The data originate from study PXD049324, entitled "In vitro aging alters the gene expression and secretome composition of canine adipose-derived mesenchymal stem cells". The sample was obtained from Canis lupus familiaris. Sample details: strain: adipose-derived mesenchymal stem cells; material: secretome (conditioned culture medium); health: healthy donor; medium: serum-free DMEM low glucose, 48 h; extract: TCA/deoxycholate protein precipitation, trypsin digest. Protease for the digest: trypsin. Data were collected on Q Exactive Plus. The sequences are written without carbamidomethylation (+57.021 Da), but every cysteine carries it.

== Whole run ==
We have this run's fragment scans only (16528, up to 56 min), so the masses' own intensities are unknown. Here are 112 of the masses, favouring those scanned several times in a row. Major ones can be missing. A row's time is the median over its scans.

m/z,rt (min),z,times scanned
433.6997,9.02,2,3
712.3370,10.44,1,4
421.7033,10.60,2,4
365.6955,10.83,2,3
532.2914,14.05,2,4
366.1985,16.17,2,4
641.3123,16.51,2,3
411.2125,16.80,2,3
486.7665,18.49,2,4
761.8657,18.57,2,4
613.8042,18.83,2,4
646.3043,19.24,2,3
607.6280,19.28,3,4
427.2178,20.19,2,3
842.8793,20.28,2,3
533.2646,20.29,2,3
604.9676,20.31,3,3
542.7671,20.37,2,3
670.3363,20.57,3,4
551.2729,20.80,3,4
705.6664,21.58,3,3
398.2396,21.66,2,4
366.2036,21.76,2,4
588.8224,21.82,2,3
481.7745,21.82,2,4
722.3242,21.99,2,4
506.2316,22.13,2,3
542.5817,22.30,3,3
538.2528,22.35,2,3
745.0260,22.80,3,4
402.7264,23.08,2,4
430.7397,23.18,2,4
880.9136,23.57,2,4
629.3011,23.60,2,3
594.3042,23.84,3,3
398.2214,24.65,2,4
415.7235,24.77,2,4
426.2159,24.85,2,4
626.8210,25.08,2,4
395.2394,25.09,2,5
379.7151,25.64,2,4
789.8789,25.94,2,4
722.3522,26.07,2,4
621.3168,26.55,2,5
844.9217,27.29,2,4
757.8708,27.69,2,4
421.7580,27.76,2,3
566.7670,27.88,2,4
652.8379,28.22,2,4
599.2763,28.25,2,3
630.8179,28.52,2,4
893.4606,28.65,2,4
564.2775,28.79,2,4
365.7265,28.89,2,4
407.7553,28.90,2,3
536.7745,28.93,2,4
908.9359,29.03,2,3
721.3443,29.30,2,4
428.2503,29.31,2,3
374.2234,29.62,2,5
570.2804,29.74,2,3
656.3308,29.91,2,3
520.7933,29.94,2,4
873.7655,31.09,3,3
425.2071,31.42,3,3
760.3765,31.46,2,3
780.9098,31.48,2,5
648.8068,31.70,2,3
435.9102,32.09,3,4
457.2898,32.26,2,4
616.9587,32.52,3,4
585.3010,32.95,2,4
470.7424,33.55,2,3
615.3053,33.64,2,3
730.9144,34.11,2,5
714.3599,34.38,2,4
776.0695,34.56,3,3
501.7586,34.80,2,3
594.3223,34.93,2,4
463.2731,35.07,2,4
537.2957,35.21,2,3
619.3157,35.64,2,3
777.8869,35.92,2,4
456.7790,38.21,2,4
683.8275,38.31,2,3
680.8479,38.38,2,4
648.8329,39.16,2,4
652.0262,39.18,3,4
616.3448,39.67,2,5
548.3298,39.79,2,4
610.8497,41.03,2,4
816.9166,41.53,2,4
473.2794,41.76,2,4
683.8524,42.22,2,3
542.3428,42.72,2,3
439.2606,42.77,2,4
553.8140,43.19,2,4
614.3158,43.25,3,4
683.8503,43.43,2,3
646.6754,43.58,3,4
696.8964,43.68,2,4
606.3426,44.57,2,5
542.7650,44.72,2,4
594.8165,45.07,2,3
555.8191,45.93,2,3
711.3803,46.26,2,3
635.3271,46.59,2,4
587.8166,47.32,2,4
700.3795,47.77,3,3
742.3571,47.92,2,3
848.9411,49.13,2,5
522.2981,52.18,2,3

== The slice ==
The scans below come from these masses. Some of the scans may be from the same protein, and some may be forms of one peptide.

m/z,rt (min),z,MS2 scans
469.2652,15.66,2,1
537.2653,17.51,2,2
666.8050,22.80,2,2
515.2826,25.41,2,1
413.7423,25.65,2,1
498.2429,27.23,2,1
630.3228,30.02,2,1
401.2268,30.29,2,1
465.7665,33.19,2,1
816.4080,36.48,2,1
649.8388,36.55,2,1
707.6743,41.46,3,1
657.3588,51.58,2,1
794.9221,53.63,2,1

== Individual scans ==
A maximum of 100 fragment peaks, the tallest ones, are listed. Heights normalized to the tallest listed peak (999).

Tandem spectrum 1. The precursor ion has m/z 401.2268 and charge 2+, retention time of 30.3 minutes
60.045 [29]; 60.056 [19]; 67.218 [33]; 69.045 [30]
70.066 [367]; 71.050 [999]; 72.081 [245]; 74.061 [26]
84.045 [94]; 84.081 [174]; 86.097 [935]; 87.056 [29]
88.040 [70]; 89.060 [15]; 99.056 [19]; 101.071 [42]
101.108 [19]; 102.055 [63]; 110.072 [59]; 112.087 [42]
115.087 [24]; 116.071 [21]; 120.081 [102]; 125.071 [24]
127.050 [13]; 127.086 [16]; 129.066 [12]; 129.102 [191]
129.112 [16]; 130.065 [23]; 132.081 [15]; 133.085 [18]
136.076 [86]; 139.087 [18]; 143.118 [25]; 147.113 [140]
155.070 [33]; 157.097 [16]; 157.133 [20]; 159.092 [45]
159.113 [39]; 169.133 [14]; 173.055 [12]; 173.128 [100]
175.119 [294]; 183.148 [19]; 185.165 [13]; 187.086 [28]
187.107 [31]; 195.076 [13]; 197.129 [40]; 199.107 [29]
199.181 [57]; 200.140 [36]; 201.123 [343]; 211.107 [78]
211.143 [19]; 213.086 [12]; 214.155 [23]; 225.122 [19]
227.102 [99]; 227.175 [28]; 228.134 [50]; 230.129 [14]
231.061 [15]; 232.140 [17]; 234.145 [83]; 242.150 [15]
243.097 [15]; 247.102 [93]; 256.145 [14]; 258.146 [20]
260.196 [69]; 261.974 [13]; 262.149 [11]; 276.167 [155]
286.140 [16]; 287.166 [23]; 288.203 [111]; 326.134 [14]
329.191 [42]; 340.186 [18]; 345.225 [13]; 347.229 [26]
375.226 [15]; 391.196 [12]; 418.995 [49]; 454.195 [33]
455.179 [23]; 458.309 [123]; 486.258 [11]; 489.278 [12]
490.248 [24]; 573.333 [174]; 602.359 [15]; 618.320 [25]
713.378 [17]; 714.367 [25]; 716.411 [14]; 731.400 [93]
Rank 1: not identified

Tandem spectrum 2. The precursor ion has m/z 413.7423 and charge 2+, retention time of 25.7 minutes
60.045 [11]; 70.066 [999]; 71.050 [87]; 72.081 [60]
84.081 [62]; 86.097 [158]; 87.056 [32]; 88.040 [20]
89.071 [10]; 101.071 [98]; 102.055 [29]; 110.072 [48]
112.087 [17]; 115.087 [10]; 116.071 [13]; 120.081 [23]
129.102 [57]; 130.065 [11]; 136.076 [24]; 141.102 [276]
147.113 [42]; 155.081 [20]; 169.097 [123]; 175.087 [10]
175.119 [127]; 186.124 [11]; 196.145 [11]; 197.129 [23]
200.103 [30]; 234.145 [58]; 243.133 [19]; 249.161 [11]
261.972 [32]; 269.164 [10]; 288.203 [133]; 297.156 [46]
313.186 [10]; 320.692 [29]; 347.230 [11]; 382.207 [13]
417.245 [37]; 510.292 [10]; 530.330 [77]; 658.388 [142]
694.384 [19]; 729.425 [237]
Rank 1: PAQLELR [99%]
Assignments: 70.07 immonium P, 141.10 a2, 729.43 y6, 86.10 immonium L/I, 658.39 y5, 288.20 y2, 175.12 y1, 169.10 b2, 101.07 immonium Q, 530.33 y4, 297.16 b3, 417.25 y3, 200.10 internal AQ, 320.69 y5-H2O^2+, 102.06 immonium E, 243.13 internal LE, 112.09 immonium R-NH3, 313.19 internal AQL, 269.16 a3

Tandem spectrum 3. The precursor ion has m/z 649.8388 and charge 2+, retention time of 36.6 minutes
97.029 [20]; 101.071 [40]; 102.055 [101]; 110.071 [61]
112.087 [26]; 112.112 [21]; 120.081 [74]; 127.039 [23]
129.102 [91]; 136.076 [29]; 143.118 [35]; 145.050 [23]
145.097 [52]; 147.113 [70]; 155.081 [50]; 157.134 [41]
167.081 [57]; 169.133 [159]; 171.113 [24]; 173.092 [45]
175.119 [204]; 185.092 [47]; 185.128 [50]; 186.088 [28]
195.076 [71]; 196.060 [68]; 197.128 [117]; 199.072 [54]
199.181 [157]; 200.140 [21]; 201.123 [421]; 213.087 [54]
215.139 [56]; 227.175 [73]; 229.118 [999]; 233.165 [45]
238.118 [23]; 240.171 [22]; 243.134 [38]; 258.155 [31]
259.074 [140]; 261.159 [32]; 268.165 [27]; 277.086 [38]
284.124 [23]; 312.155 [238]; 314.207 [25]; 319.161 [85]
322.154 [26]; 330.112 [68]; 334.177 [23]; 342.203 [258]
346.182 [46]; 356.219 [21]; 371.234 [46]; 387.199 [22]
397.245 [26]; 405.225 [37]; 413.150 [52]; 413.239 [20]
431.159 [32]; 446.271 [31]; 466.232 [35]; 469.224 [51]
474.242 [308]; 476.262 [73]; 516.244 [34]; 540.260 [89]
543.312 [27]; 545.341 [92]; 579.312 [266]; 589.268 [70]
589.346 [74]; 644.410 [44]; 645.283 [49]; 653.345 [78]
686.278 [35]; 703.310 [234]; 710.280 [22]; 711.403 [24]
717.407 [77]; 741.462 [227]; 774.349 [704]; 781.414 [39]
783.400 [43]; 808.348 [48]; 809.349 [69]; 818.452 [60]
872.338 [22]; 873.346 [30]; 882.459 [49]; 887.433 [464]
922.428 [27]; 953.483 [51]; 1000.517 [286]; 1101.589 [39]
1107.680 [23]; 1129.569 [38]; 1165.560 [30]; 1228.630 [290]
Rank 1: no confident match

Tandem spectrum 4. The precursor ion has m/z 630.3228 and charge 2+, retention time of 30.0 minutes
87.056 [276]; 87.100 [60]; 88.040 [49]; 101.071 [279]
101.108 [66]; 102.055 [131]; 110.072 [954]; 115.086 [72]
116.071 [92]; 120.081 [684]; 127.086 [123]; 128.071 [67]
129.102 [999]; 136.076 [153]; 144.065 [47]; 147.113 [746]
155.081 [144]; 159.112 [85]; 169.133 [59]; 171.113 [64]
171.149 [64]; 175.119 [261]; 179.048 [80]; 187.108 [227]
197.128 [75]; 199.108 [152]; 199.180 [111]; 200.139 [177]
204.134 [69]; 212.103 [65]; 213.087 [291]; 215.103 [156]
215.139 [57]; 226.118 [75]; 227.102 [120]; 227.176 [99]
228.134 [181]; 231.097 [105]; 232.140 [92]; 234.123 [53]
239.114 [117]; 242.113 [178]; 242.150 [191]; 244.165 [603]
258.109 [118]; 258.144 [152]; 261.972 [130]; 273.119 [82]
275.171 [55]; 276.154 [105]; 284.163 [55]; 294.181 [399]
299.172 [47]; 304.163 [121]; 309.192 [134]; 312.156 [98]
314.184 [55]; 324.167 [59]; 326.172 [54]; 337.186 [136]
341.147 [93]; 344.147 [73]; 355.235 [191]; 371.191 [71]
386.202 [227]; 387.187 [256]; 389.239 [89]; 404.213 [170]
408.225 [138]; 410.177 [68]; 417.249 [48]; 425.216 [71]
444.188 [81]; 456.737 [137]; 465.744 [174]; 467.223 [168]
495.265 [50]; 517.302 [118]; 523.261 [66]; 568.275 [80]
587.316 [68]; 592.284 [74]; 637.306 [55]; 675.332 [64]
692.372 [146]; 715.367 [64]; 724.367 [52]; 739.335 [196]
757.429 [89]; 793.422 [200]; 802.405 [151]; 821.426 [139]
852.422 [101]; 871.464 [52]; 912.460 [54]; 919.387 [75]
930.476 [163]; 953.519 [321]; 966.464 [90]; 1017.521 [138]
Rank 1: (ac)-TSVHTGNINFK [99%]
Assignments: 129.10 y1-H2O, 110.07 immonium H, 147.11 y1, 120.08 immonium F, 294.18 y2, 213.09 b2-H2O, 87.06 immonium N, 386.20 internal TGNI, 793.42 y7, 739.34 b7, 465.74 y8^2+, 467.22 b4, 930.48 y8, 692.37 y6, 408.23 y3, 456.74 y8-H2O^2+, 231.10 b2, 852.42 b8, 312.16 b3-H2O, 116.07 a1, 966.46 b9, 273.12 internal TGN, 568.28 b5, 425.22 internal SVHT, 410.18 internal HTGN, 101.11 immonium K, 324.17 internal SVH, 912.46 y8-H2O, 144.07 b1

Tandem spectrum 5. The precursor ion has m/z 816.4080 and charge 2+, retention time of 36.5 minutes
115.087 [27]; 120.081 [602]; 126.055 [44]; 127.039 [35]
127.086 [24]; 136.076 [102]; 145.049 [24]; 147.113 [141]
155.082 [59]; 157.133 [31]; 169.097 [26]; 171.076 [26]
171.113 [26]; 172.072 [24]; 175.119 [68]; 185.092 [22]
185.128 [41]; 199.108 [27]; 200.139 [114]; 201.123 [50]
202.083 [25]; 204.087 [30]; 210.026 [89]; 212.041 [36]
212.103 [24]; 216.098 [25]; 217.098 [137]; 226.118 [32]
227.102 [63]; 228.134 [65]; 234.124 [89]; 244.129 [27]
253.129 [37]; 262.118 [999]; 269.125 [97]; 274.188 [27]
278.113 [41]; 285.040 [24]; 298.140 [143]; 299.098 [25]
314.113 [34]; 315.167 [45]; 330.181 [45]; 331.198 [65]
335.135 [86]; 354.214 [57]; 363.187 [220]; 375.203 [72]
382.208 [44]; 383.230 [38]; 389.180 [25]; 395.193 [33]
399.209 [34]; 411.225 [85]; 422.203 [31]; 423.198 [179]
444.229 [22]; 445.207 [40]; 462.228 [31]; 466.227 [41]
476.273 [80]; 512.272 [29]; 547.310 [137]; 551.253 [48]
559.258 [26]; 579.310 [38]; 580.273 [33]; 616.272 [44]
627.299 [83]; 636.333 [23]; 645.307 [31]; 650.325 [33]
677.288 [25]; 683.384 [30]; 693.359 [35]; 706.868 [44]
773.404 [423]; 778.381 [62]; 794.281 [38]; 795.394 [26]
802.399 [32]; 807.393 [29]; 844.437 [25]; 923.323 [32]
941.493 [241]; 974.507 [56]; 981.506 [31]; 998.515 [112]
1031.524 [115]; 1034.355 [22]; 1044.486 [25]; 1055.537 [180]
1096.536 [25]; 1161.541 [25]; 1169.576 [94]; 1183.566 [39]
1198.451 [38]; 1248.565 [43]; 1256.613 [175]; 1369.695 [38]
Rank 1: none found

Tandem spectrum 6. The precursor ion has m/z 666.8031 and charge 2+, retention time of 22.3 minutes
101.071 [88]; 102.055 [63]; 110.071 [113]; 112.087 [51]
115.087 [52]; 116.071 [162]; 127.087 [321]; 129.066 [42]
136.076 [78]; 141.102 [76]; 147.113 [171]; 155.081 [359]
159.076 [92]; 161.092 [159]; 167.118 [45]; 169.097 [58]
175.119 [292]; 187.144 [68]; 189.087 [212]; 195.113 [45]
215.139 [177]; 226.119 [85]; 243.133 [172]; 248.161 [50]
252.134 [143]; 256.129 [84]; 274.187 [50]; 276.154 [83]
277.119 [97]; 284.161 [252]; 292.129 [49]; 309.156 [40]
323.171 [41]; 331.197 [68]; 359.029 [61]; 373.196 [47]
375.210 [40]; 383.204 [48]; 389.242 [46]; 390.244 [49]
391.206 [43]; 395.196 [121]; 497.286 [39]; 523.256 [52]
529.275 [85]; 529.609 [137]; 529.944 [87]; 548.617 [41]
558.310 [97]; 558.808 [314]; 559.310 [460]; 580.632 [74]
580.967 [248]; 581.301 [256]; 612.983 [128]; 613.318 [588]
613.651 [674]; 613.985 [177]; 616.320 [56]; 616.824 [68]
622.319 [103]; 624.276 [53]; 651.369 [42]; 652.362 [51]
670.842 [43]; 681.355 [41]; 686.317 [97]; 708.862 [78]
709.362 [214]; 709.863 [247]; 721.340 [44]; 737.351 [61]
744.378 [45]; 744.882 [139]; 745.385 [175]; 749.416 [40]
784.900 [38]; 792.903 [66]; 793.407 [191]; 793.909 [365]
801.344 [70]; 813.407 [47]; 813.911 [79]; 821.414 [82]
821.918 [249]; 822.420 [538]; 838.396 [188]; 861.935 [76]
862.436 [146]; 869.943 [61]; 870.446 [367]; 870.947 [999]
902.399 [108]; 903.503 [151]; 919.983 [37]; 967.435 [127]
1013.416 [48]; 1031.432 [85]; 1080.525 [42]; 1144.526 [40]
Rank 1: STLETDYQM(ox)TK [90%]
Assignments: 284.16 b3-H2O, 189.09 b2, 838.40 y7-CH4SO, 147.11 y1, 161.09 a2, 967.44 y8-CH4SO, 395.20 y3, 902.40 y7, 622.32 y5-CH4SO, 686.32 y5, 101.07 immonium Q, 1031.43 y8, 136.08 immonium Y, 801.34 y6, 331.20 y3-CH4SO, 102.06 immonium E, 737.35 y6-CH4SO, 523.26 y4, 248.16 y2, 1013.42 y8-H2O, 1080.53 y9-CH4SO, 1144.53 y9

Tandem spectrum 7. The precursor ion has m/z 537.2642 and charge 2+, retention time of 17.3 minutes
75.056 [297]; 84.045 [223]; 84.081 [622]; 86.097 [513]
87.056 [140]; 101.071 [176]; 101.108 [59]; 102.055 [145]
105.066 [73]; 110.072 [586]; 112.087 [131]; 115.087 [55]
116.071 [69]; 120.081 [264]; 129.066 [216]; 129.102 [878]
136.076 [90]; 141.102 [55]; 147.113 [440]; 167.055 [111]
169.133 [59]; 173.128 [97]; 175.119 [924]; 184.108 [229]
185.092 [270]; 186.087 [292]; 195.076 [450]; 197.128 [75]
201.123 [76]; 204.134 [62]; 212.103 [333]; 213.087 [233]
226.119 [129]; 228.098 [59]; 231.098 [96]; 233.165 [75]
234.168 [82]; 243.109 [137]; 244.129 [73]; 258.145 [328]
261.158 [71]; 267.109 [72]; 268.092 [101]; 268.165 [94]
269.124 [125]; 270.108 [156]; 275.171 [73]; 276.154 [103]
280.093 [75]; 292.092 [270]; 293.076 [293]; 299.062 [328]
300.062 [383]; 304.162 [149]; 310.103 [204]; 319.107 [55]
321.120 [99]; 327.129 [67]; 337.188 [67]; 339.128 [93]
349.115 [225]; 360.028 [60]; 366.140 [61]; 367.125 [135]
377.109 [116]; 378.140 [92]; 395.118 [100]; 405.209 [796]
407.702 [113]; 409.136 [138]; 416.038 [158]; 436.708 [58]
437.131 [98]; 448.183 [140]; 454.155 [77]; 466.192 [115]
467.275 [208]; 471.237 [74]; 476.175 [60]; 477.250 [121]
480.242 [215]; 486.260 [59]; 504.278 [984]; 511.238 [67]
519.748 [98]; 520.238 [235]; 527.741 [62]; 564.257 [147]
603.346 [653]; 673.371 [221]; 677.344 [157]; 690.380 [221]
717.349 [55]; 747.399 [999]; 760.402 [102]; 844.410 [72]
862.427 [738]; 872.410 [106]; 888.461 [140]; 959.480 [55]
Rank 1: NPDGSVVTER [99%]
Assignments: 747.40 y7, 504.28 y4, 175.12 y1, 405.21 y3, 862.43 y8, 603.35 y5, 195.08 b2-NH3, 212.10 b2, 184.11 a2, 84.05 immonium E-H2O, 690.38 y6, 480.24 y9^2+, 310.10 b3-NH3, 270.11 internal PDG, 304.16 y2, 102.06 immonium E, 87.06 a1, 367.13 b4-NH3, 112.09 immonium R-NH3, 226.12 internal GSV-H2O, 454.16 b5-NH3, 471.24 y9-H2O^2+, 244.13 internal GSV, 844.41 y8-H2O, 327.13 b3, 366.14 b4-H2O, 959.48 y9

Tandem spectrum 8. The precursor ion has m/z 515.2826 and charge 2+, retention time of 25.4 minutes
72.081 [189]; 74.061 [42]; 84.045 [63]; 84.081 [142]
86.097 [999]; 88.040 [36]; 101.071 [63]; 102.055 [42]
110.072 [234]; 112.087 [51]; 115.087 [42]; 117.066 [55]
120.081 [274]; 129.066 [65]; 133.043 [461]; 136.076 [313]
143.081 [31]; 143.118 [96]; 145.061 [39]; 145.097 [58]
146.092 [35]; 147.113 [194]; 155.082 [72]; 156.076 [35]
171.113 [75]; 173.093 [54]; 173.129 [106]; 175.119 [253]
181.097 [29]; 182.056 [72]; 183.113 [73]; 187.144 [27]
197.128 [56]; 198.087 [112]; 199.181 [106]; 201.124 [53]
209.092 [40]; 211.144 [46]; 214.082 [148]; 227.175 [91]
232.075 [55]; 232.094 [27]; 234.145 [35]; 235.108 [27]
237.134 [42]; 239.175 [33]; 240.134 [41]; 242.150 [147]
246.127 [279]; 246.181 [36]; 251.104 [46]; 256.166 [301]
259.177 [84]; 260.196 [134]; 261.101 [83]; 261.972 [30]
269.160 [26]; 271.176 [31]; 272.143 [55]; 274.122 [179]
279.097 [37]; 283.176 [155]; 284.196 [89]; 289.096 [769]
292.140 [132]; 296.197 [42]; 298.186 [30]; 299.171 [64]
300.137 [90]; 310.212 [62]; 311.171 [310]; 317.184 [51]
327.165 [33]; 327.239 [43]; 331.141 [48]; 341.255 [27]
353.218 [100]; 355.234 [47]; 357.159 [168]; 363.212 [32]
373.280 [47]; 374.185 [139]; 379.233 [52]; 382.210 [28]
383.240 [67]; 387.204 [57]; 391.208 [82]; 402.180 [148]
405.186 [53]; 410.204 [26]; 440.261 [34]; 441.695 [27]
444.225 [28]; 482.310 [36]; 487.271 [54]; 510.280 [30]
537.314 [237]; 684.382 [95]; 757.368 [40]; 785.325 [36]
Rank 1: GSSLFPGHVK selected as M+1 [90%]
Assignments: 86.10 immonium L/I, 120.08 immonium F, 537.31 y5, 110.07 immonium H, 147.11 y1, 72.08 immonium V, 214.08 b3-H2O, 84.08 immonium K-NH3, 292.14 internal PGH, 684.38 y6, 391.21 internal PGHV, 383.24 y3, 117.07 a2, 145.06 b2, 246.18 y2, 440.26 y4, 327.17 b4-H2O, 232.09 b3, 269.16 y5^2+

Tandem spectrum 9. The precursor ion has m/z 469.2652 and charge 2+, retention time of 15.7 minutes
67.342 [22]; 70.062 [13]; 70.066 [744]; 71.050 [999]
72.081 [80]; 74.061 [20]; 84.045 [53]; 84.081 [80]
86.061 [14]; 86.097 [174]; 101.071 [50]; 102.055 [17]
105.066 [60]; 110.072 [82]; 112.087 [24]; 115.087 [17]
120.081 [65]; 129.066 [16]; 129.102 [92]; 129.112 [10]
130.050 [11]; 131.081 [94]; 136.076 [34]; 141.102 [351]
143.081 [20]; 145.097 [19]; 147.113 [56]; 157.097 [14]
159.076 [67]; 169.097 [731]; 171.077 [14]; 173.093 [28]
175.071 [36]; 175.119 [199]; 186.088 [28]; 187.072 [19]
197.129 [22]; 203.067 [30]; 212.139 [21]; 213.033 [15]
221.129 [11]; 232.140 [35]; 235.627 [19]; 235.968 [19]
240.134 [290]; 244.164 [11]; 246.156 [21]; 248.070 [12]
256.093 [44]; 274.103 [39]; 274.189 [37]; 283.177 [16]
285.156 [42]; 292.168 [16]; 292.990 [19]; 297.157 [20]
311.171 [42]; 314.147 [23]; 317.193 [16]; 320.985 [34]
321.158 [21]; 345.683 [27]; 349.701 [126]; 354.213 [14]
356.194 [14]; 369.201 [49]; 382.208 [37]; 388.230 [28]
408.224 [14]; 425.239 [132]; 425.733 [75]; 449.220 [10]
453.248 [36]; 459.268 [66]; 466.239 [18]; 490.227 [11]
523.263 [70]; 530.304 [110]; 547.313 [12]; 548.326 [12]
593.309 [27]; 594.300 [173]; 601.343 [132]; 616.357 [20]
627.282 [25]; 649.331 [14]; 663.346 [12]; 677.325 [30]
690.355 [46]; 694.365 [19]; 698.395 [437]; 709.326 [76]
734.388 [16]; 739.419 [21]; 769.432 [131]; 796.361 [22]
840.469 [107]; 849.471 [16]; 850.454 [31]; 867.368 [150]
Rank 1: PAAPAAAAAAR [99%]
Assignments: 70.07 immonium P, 169.10 b2, 698.40 y8, 141.10 a2, 240.13 b3, 175.12 y1, 601.34 y7, 769.43 y9, 349.70 y8^2+, 530.30 y6, 840.47 y10, 459.27 y5, 285.16 internal AAAA, 311.17 internal AAPA, 382.21 internal PAAAA, 453.25 internal PAAAAA, 388.23 y4, 112.09 immonium R-NH3, 246.16 y2, 212.14 a3, 143.08 internal AA, 115.09 internal AA-CO, 317.19 y3, 408.22 b5, 129.11 immonium R

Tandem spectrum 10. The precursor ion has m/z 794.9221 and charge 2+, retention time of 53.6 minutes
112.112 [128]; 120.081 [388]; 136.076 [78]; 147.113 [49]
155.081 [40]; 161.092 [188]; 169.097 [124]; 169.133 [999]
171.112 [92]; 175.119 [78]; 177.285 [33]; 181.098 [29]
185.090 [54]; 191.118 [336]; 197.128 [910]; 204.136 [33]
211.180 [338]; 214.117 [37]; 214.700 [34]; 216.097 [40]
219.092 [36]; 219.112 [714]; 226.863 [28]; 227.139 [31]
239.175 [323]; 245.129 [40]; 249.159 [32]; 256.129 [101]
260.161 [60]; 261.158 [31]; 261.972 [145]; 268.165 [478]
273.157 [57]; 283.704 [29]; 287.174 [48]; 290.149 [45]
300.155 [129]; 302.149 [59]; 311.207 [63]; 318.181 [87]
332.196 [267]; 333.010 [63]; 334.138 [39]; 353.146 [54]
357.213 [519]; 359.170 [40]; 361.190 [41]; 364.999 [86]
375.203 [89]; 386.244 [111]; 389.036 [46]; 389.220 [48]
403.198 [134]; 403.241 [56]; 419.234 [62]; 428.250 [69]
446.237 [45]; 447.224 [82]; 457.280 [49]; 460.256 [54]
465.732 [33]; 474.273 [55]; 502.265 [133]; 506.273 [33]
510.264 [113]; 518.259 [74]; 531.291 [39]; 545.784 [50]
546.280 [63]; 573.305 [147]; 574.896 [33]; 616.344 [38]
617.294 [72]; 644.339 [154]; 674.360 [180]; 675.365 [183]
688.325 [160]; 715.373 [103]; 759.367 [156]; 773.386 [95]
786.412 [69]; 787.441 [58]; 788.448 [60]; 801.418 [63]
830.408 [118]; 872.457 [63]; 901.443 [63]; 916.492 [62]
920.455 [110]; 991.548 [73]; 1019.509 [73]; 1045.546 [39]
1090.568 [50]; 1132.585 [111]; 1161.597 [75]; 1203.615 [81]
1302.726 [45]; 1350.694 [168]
Rank 1: AFLADPSAFVAAAPVAA [99%]
Assignments: 219.11 b2, 357.21 y4, 268.17 internal APV, 120.08 immonium F, 191.12 a2, 332.20 b3, 161.09 y2, 573.31 internal PSAFVA, 403.20 internal PSAF, 502.27 internal PSAFV, 300.16 internal LAD, 920.46 b9, 256.13 internal PSA, 773.39 b8, 318.18 internal AFV, 447.22 internal FLAD, 1161.60 b12, 518.26 b5, 1019.51 b10, 786.41 precursor-NH3^2+, 428.25 y5, 260.16 y3, 1090.57 b11, 389.22 internal AFVA, 214.12 internal AAA

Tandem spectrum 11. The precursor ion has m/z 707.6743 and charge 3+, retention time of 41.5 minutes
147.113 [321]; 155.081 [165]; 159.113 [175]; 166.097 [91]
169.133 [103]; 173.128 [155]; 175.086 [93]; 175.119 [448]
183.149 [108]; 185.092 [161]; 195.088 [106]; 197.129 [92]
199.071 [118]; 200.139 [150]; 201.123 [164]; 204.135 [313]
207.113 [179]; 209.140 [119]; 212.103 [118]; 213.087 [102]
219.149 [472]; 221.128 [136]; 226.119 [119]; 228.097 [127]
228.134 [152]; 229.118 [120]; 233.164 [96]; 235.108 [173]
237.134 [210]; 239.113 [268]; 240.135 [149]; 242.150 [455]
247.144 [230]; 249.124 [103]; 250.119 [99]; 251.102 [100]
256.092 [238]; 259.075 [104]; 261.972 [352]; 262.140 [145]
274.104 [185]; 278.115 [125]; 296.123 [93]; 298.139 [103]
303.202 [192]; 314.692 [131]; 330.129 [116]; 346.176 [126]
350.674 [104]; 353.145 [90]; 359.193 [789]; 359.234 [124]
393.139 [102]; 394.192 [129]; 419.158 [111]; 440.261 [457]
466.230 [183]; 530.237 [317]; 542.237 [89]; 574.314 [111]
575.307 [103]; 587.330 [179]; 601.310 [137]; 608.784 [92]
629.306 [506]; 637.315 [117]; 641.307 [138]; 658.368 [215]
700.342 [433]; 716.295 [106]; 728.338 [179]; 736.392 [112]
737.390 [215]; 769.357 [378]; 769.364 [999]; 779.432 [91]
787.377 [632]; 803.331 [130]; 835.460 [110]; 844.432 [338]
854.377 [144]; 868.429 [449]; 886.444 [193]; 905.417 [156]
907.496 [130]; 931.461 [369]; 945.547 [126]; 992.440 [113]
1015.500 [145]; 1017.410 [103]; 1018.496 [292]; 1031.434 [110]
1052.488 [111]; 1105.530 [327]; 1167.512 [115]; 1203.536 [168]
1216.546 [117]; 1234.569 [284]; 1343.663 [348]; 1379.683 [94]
Rank 1: unknown

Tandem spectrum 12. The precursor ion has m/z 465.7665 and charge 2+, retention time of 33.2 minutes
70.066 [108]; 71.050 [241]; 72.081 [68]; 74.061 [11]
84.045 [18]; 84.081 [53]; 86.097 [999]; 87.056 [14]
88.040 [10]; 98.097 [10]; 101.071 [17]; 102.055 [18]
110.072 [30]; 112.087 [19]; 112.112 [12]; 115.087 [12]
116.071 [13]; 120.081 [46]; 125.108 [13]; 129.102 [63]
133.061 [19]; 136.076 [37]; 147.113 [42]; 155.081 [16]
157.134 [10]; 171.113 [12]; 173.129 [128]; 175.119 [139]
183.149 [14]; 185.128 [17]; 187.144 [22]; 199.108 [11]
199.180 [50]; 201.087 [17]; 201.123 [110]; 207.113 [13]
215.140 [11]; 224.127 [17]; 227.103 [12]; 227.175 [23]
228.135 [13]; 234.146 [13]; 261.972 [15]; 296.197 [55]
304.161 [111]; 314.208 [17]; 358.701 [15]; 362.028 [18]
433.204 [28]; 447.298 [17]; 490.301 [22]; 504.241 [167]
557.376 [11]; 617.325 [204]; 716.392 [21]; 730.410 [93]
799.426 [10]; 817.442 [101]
Rank 1: LSILAEER [99%]
Assignments: 86.10 immonium L/I, 617.33 y5, 504.24 y4, 175.12 y1, 173.13 a2, 304.16 y2, 201.12 b2, 817.44 y7, 730.41 y6, 296.20 b3-H2O, 199.18 internal IL-CO, 433.20 y3, 227.18 internal IL, 112.09 immonium R-NH3, 84.05 immonium E-H2O, 102.06 immonium E, 201.09 internal AE, 314.21 b3, 185.13 internal LA, 799.43 y7-H2O, 157.13 internal LA-CO

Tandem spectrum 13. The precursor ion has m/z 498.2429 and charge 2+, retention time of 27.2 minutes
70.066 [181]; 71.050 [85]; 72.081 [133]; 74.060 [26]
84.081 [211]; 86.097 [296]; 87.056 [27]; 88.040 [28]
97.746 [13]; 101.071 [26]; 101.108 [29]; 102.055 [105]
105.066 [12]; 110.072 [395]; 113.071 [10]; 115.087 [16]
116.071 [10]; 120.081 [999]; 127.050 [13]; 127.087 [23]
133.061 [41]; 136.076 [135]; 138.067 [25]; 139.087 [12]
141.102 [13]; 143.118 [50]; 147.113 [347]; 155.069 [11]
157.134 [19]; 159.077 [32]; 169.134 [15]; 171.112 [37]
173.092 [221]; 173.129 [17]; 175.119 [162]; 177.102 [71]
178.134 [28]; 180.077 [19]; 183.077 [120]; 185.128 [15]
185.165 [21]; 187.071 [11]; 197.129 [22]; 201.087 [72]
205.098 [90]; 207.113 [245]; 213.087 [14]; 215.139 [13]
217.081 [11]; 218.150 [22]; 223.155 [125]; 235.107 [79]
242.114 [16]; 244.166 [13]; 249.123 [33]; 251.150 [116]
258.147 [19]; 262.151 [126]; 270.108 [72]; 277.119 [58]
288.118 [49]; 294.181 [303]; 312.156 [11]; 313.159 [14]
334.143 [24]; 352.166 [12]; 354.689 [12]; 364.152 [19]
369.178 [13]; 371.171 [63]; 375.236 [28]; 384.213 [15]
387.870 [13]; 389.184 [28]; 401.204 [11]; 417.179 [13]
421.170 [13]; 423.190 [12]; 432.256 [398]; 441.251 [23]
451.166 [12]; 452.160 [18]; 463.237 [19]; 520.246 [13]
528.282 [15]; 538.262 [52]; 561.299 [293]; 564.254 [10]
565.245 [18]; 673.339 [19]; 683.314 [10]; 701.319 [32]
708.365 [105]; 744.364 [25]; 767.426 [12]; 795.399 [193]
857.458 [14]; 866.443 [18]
Rank 1: EASFEGISR [99%]
Assignments: 120.08 immonium F, 432.26 y4, 86.10 immonium L/I, 561.30 y5, 207.11 internal SF-CO, 173.09 a2, 795.40 y7, 175.12 y1, 262.15 y2, 183.08 b2-H2O, 102.06 a1, 708.37 y6, 235.11 internal SF, 270.11 b3-H2O, 201.09 b2, 277.12 internal FE, 143.12 internal GI-CO, 288.12 b3, 171.11 internal GI, 249.12 internal FE-CO, 159.08 internal AS, 375.24 y3, 364.15 internal SFE, 258.15 internal GIS, 866.44 y8, 421.17 internal SFEG, 417.18 b4-H2O, 354.69 y6^2+, 187.07 internal EG

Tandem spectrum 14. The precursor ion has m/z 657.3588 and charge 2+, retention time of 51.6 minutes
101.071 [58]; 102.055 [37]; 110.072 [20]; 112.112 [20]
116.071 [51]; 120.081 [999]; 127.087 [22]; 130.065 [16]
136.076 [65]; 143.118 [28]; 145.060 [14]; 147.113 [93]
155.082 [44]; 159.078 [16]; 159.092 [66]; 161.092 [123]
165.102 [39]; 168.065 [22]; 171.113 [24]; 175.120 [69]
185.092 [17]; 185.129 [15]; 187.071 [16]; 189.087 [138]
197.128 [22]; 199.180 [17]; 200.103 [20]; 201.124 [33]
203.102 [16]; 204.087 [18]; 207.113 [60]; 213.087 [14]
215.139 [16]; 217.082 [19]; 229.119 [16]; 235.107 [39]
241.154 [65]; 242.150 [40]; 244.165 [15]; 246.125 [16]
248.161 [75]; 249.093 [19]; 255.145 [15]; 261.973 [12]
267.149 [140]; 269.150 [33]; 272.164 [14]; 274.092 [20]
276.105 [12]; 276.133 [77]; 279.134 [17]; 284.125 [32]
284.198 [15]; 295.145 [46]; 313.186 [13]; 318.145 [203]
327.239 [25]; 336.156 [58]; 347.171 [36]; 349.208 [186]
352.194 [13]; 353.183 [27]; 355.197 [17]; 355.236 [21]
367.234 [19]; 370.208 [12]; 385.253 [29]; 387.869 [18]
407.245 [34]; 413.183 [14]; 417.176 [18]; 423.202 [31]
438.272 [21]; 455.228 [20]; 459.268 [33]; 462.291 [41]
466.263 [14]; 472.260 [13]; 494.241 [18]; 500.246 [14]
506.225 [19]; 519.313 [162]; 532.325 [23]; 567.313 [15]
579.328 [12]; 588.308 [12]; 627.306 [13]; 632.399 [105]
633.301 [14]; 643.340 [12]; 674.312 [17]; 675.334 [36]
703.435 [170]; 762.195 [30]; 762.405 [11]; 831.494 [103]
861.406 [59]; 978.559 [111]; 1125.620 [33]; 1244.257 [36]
Rank 1: TSFFQALGITTK [99%]
Assignments: 120.08 immonium F, 318.15 b3-H2O, 349.21 y3, 703.44 y7, 519.31 y5, 267.15 internal FF-CO, 189.09 b2, 161.09 a2, 978.56 y9, 632.40 y6, 831.49 y8, 147.11 y1, 276.13 internal FQ, 248.16 y2, 207.11 internal SF-CO, 336.16 b3, 101.07 immonium Q, 295.15 internal FF, 462.29 y4, 242.15 internal ALG, 235.11 internal SF, 347.17 internal FQA, 407.25 y8-H2O^2+, 1125.62 y10, 423.20 internal FFQ, 143.12 internal LG-CO, 171.11 internal LG, 197.13 internal IT-H2O, 355.24 internal ALGI, 200.10 internal QA, 494.24 internal FFQA, 185.09 internal TT-H2O, 215.14 internal IT, 203.10 internal TT, 284.20 internal LGI, 185.13 internal AL, 313.19 internal QAL, 370.21 internal QALG

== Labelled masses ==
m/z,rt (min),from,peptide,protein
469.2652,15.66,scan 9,PAAPAAAAAAR,CRTAC1
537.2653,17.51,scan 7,NPDGSVVTER,Pyridoxal kinase (A0A8C0RTY0)
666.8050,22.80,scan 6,STLETDYQM(ox)TK,ADA
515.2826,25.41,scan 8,GSSLFPGHVK selected as M+1,ADA
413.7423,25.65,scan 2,PAQLELR,Pyridoxal kinase (A0A8C0RTY0)
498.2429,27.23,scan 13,EASFEGISR,PEPD
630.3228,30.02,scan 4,(ac)-TSVHTGNINFK,CTNNA1
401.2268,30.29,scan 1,unassigned,-
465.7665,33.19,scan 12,LSILAEER,SPTAN1
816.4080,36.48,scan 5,unassigned,-
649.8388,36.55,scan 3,unassigned,-
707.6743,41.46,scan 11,unassigned,-
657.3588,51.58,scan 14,TSFFQALGITTK,RPLP0
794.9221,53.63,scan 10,AFLADPSAFVAAAPVAA,RPLP0

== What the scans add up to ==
- Scans 2 and 7: 2 peptides of Pyridoxal kinase (A0A8C0RTY0). These scans cover residues 442-451 and 519-525 of its 545 residues.
- Scans 6 and 8: 2 peptides of Adenosine deaminase (ADA, A0A8C0TMC4). These scans cover residues 271-280 and 383-393 of its 445 residues.
- Scans 10 and 14: 2 peptides of 60S acidic ribosomal protein P0 (RPLP0, A0A8C0T9H8). These scans cover residues 135-146 and 267-283 of its 317 residues.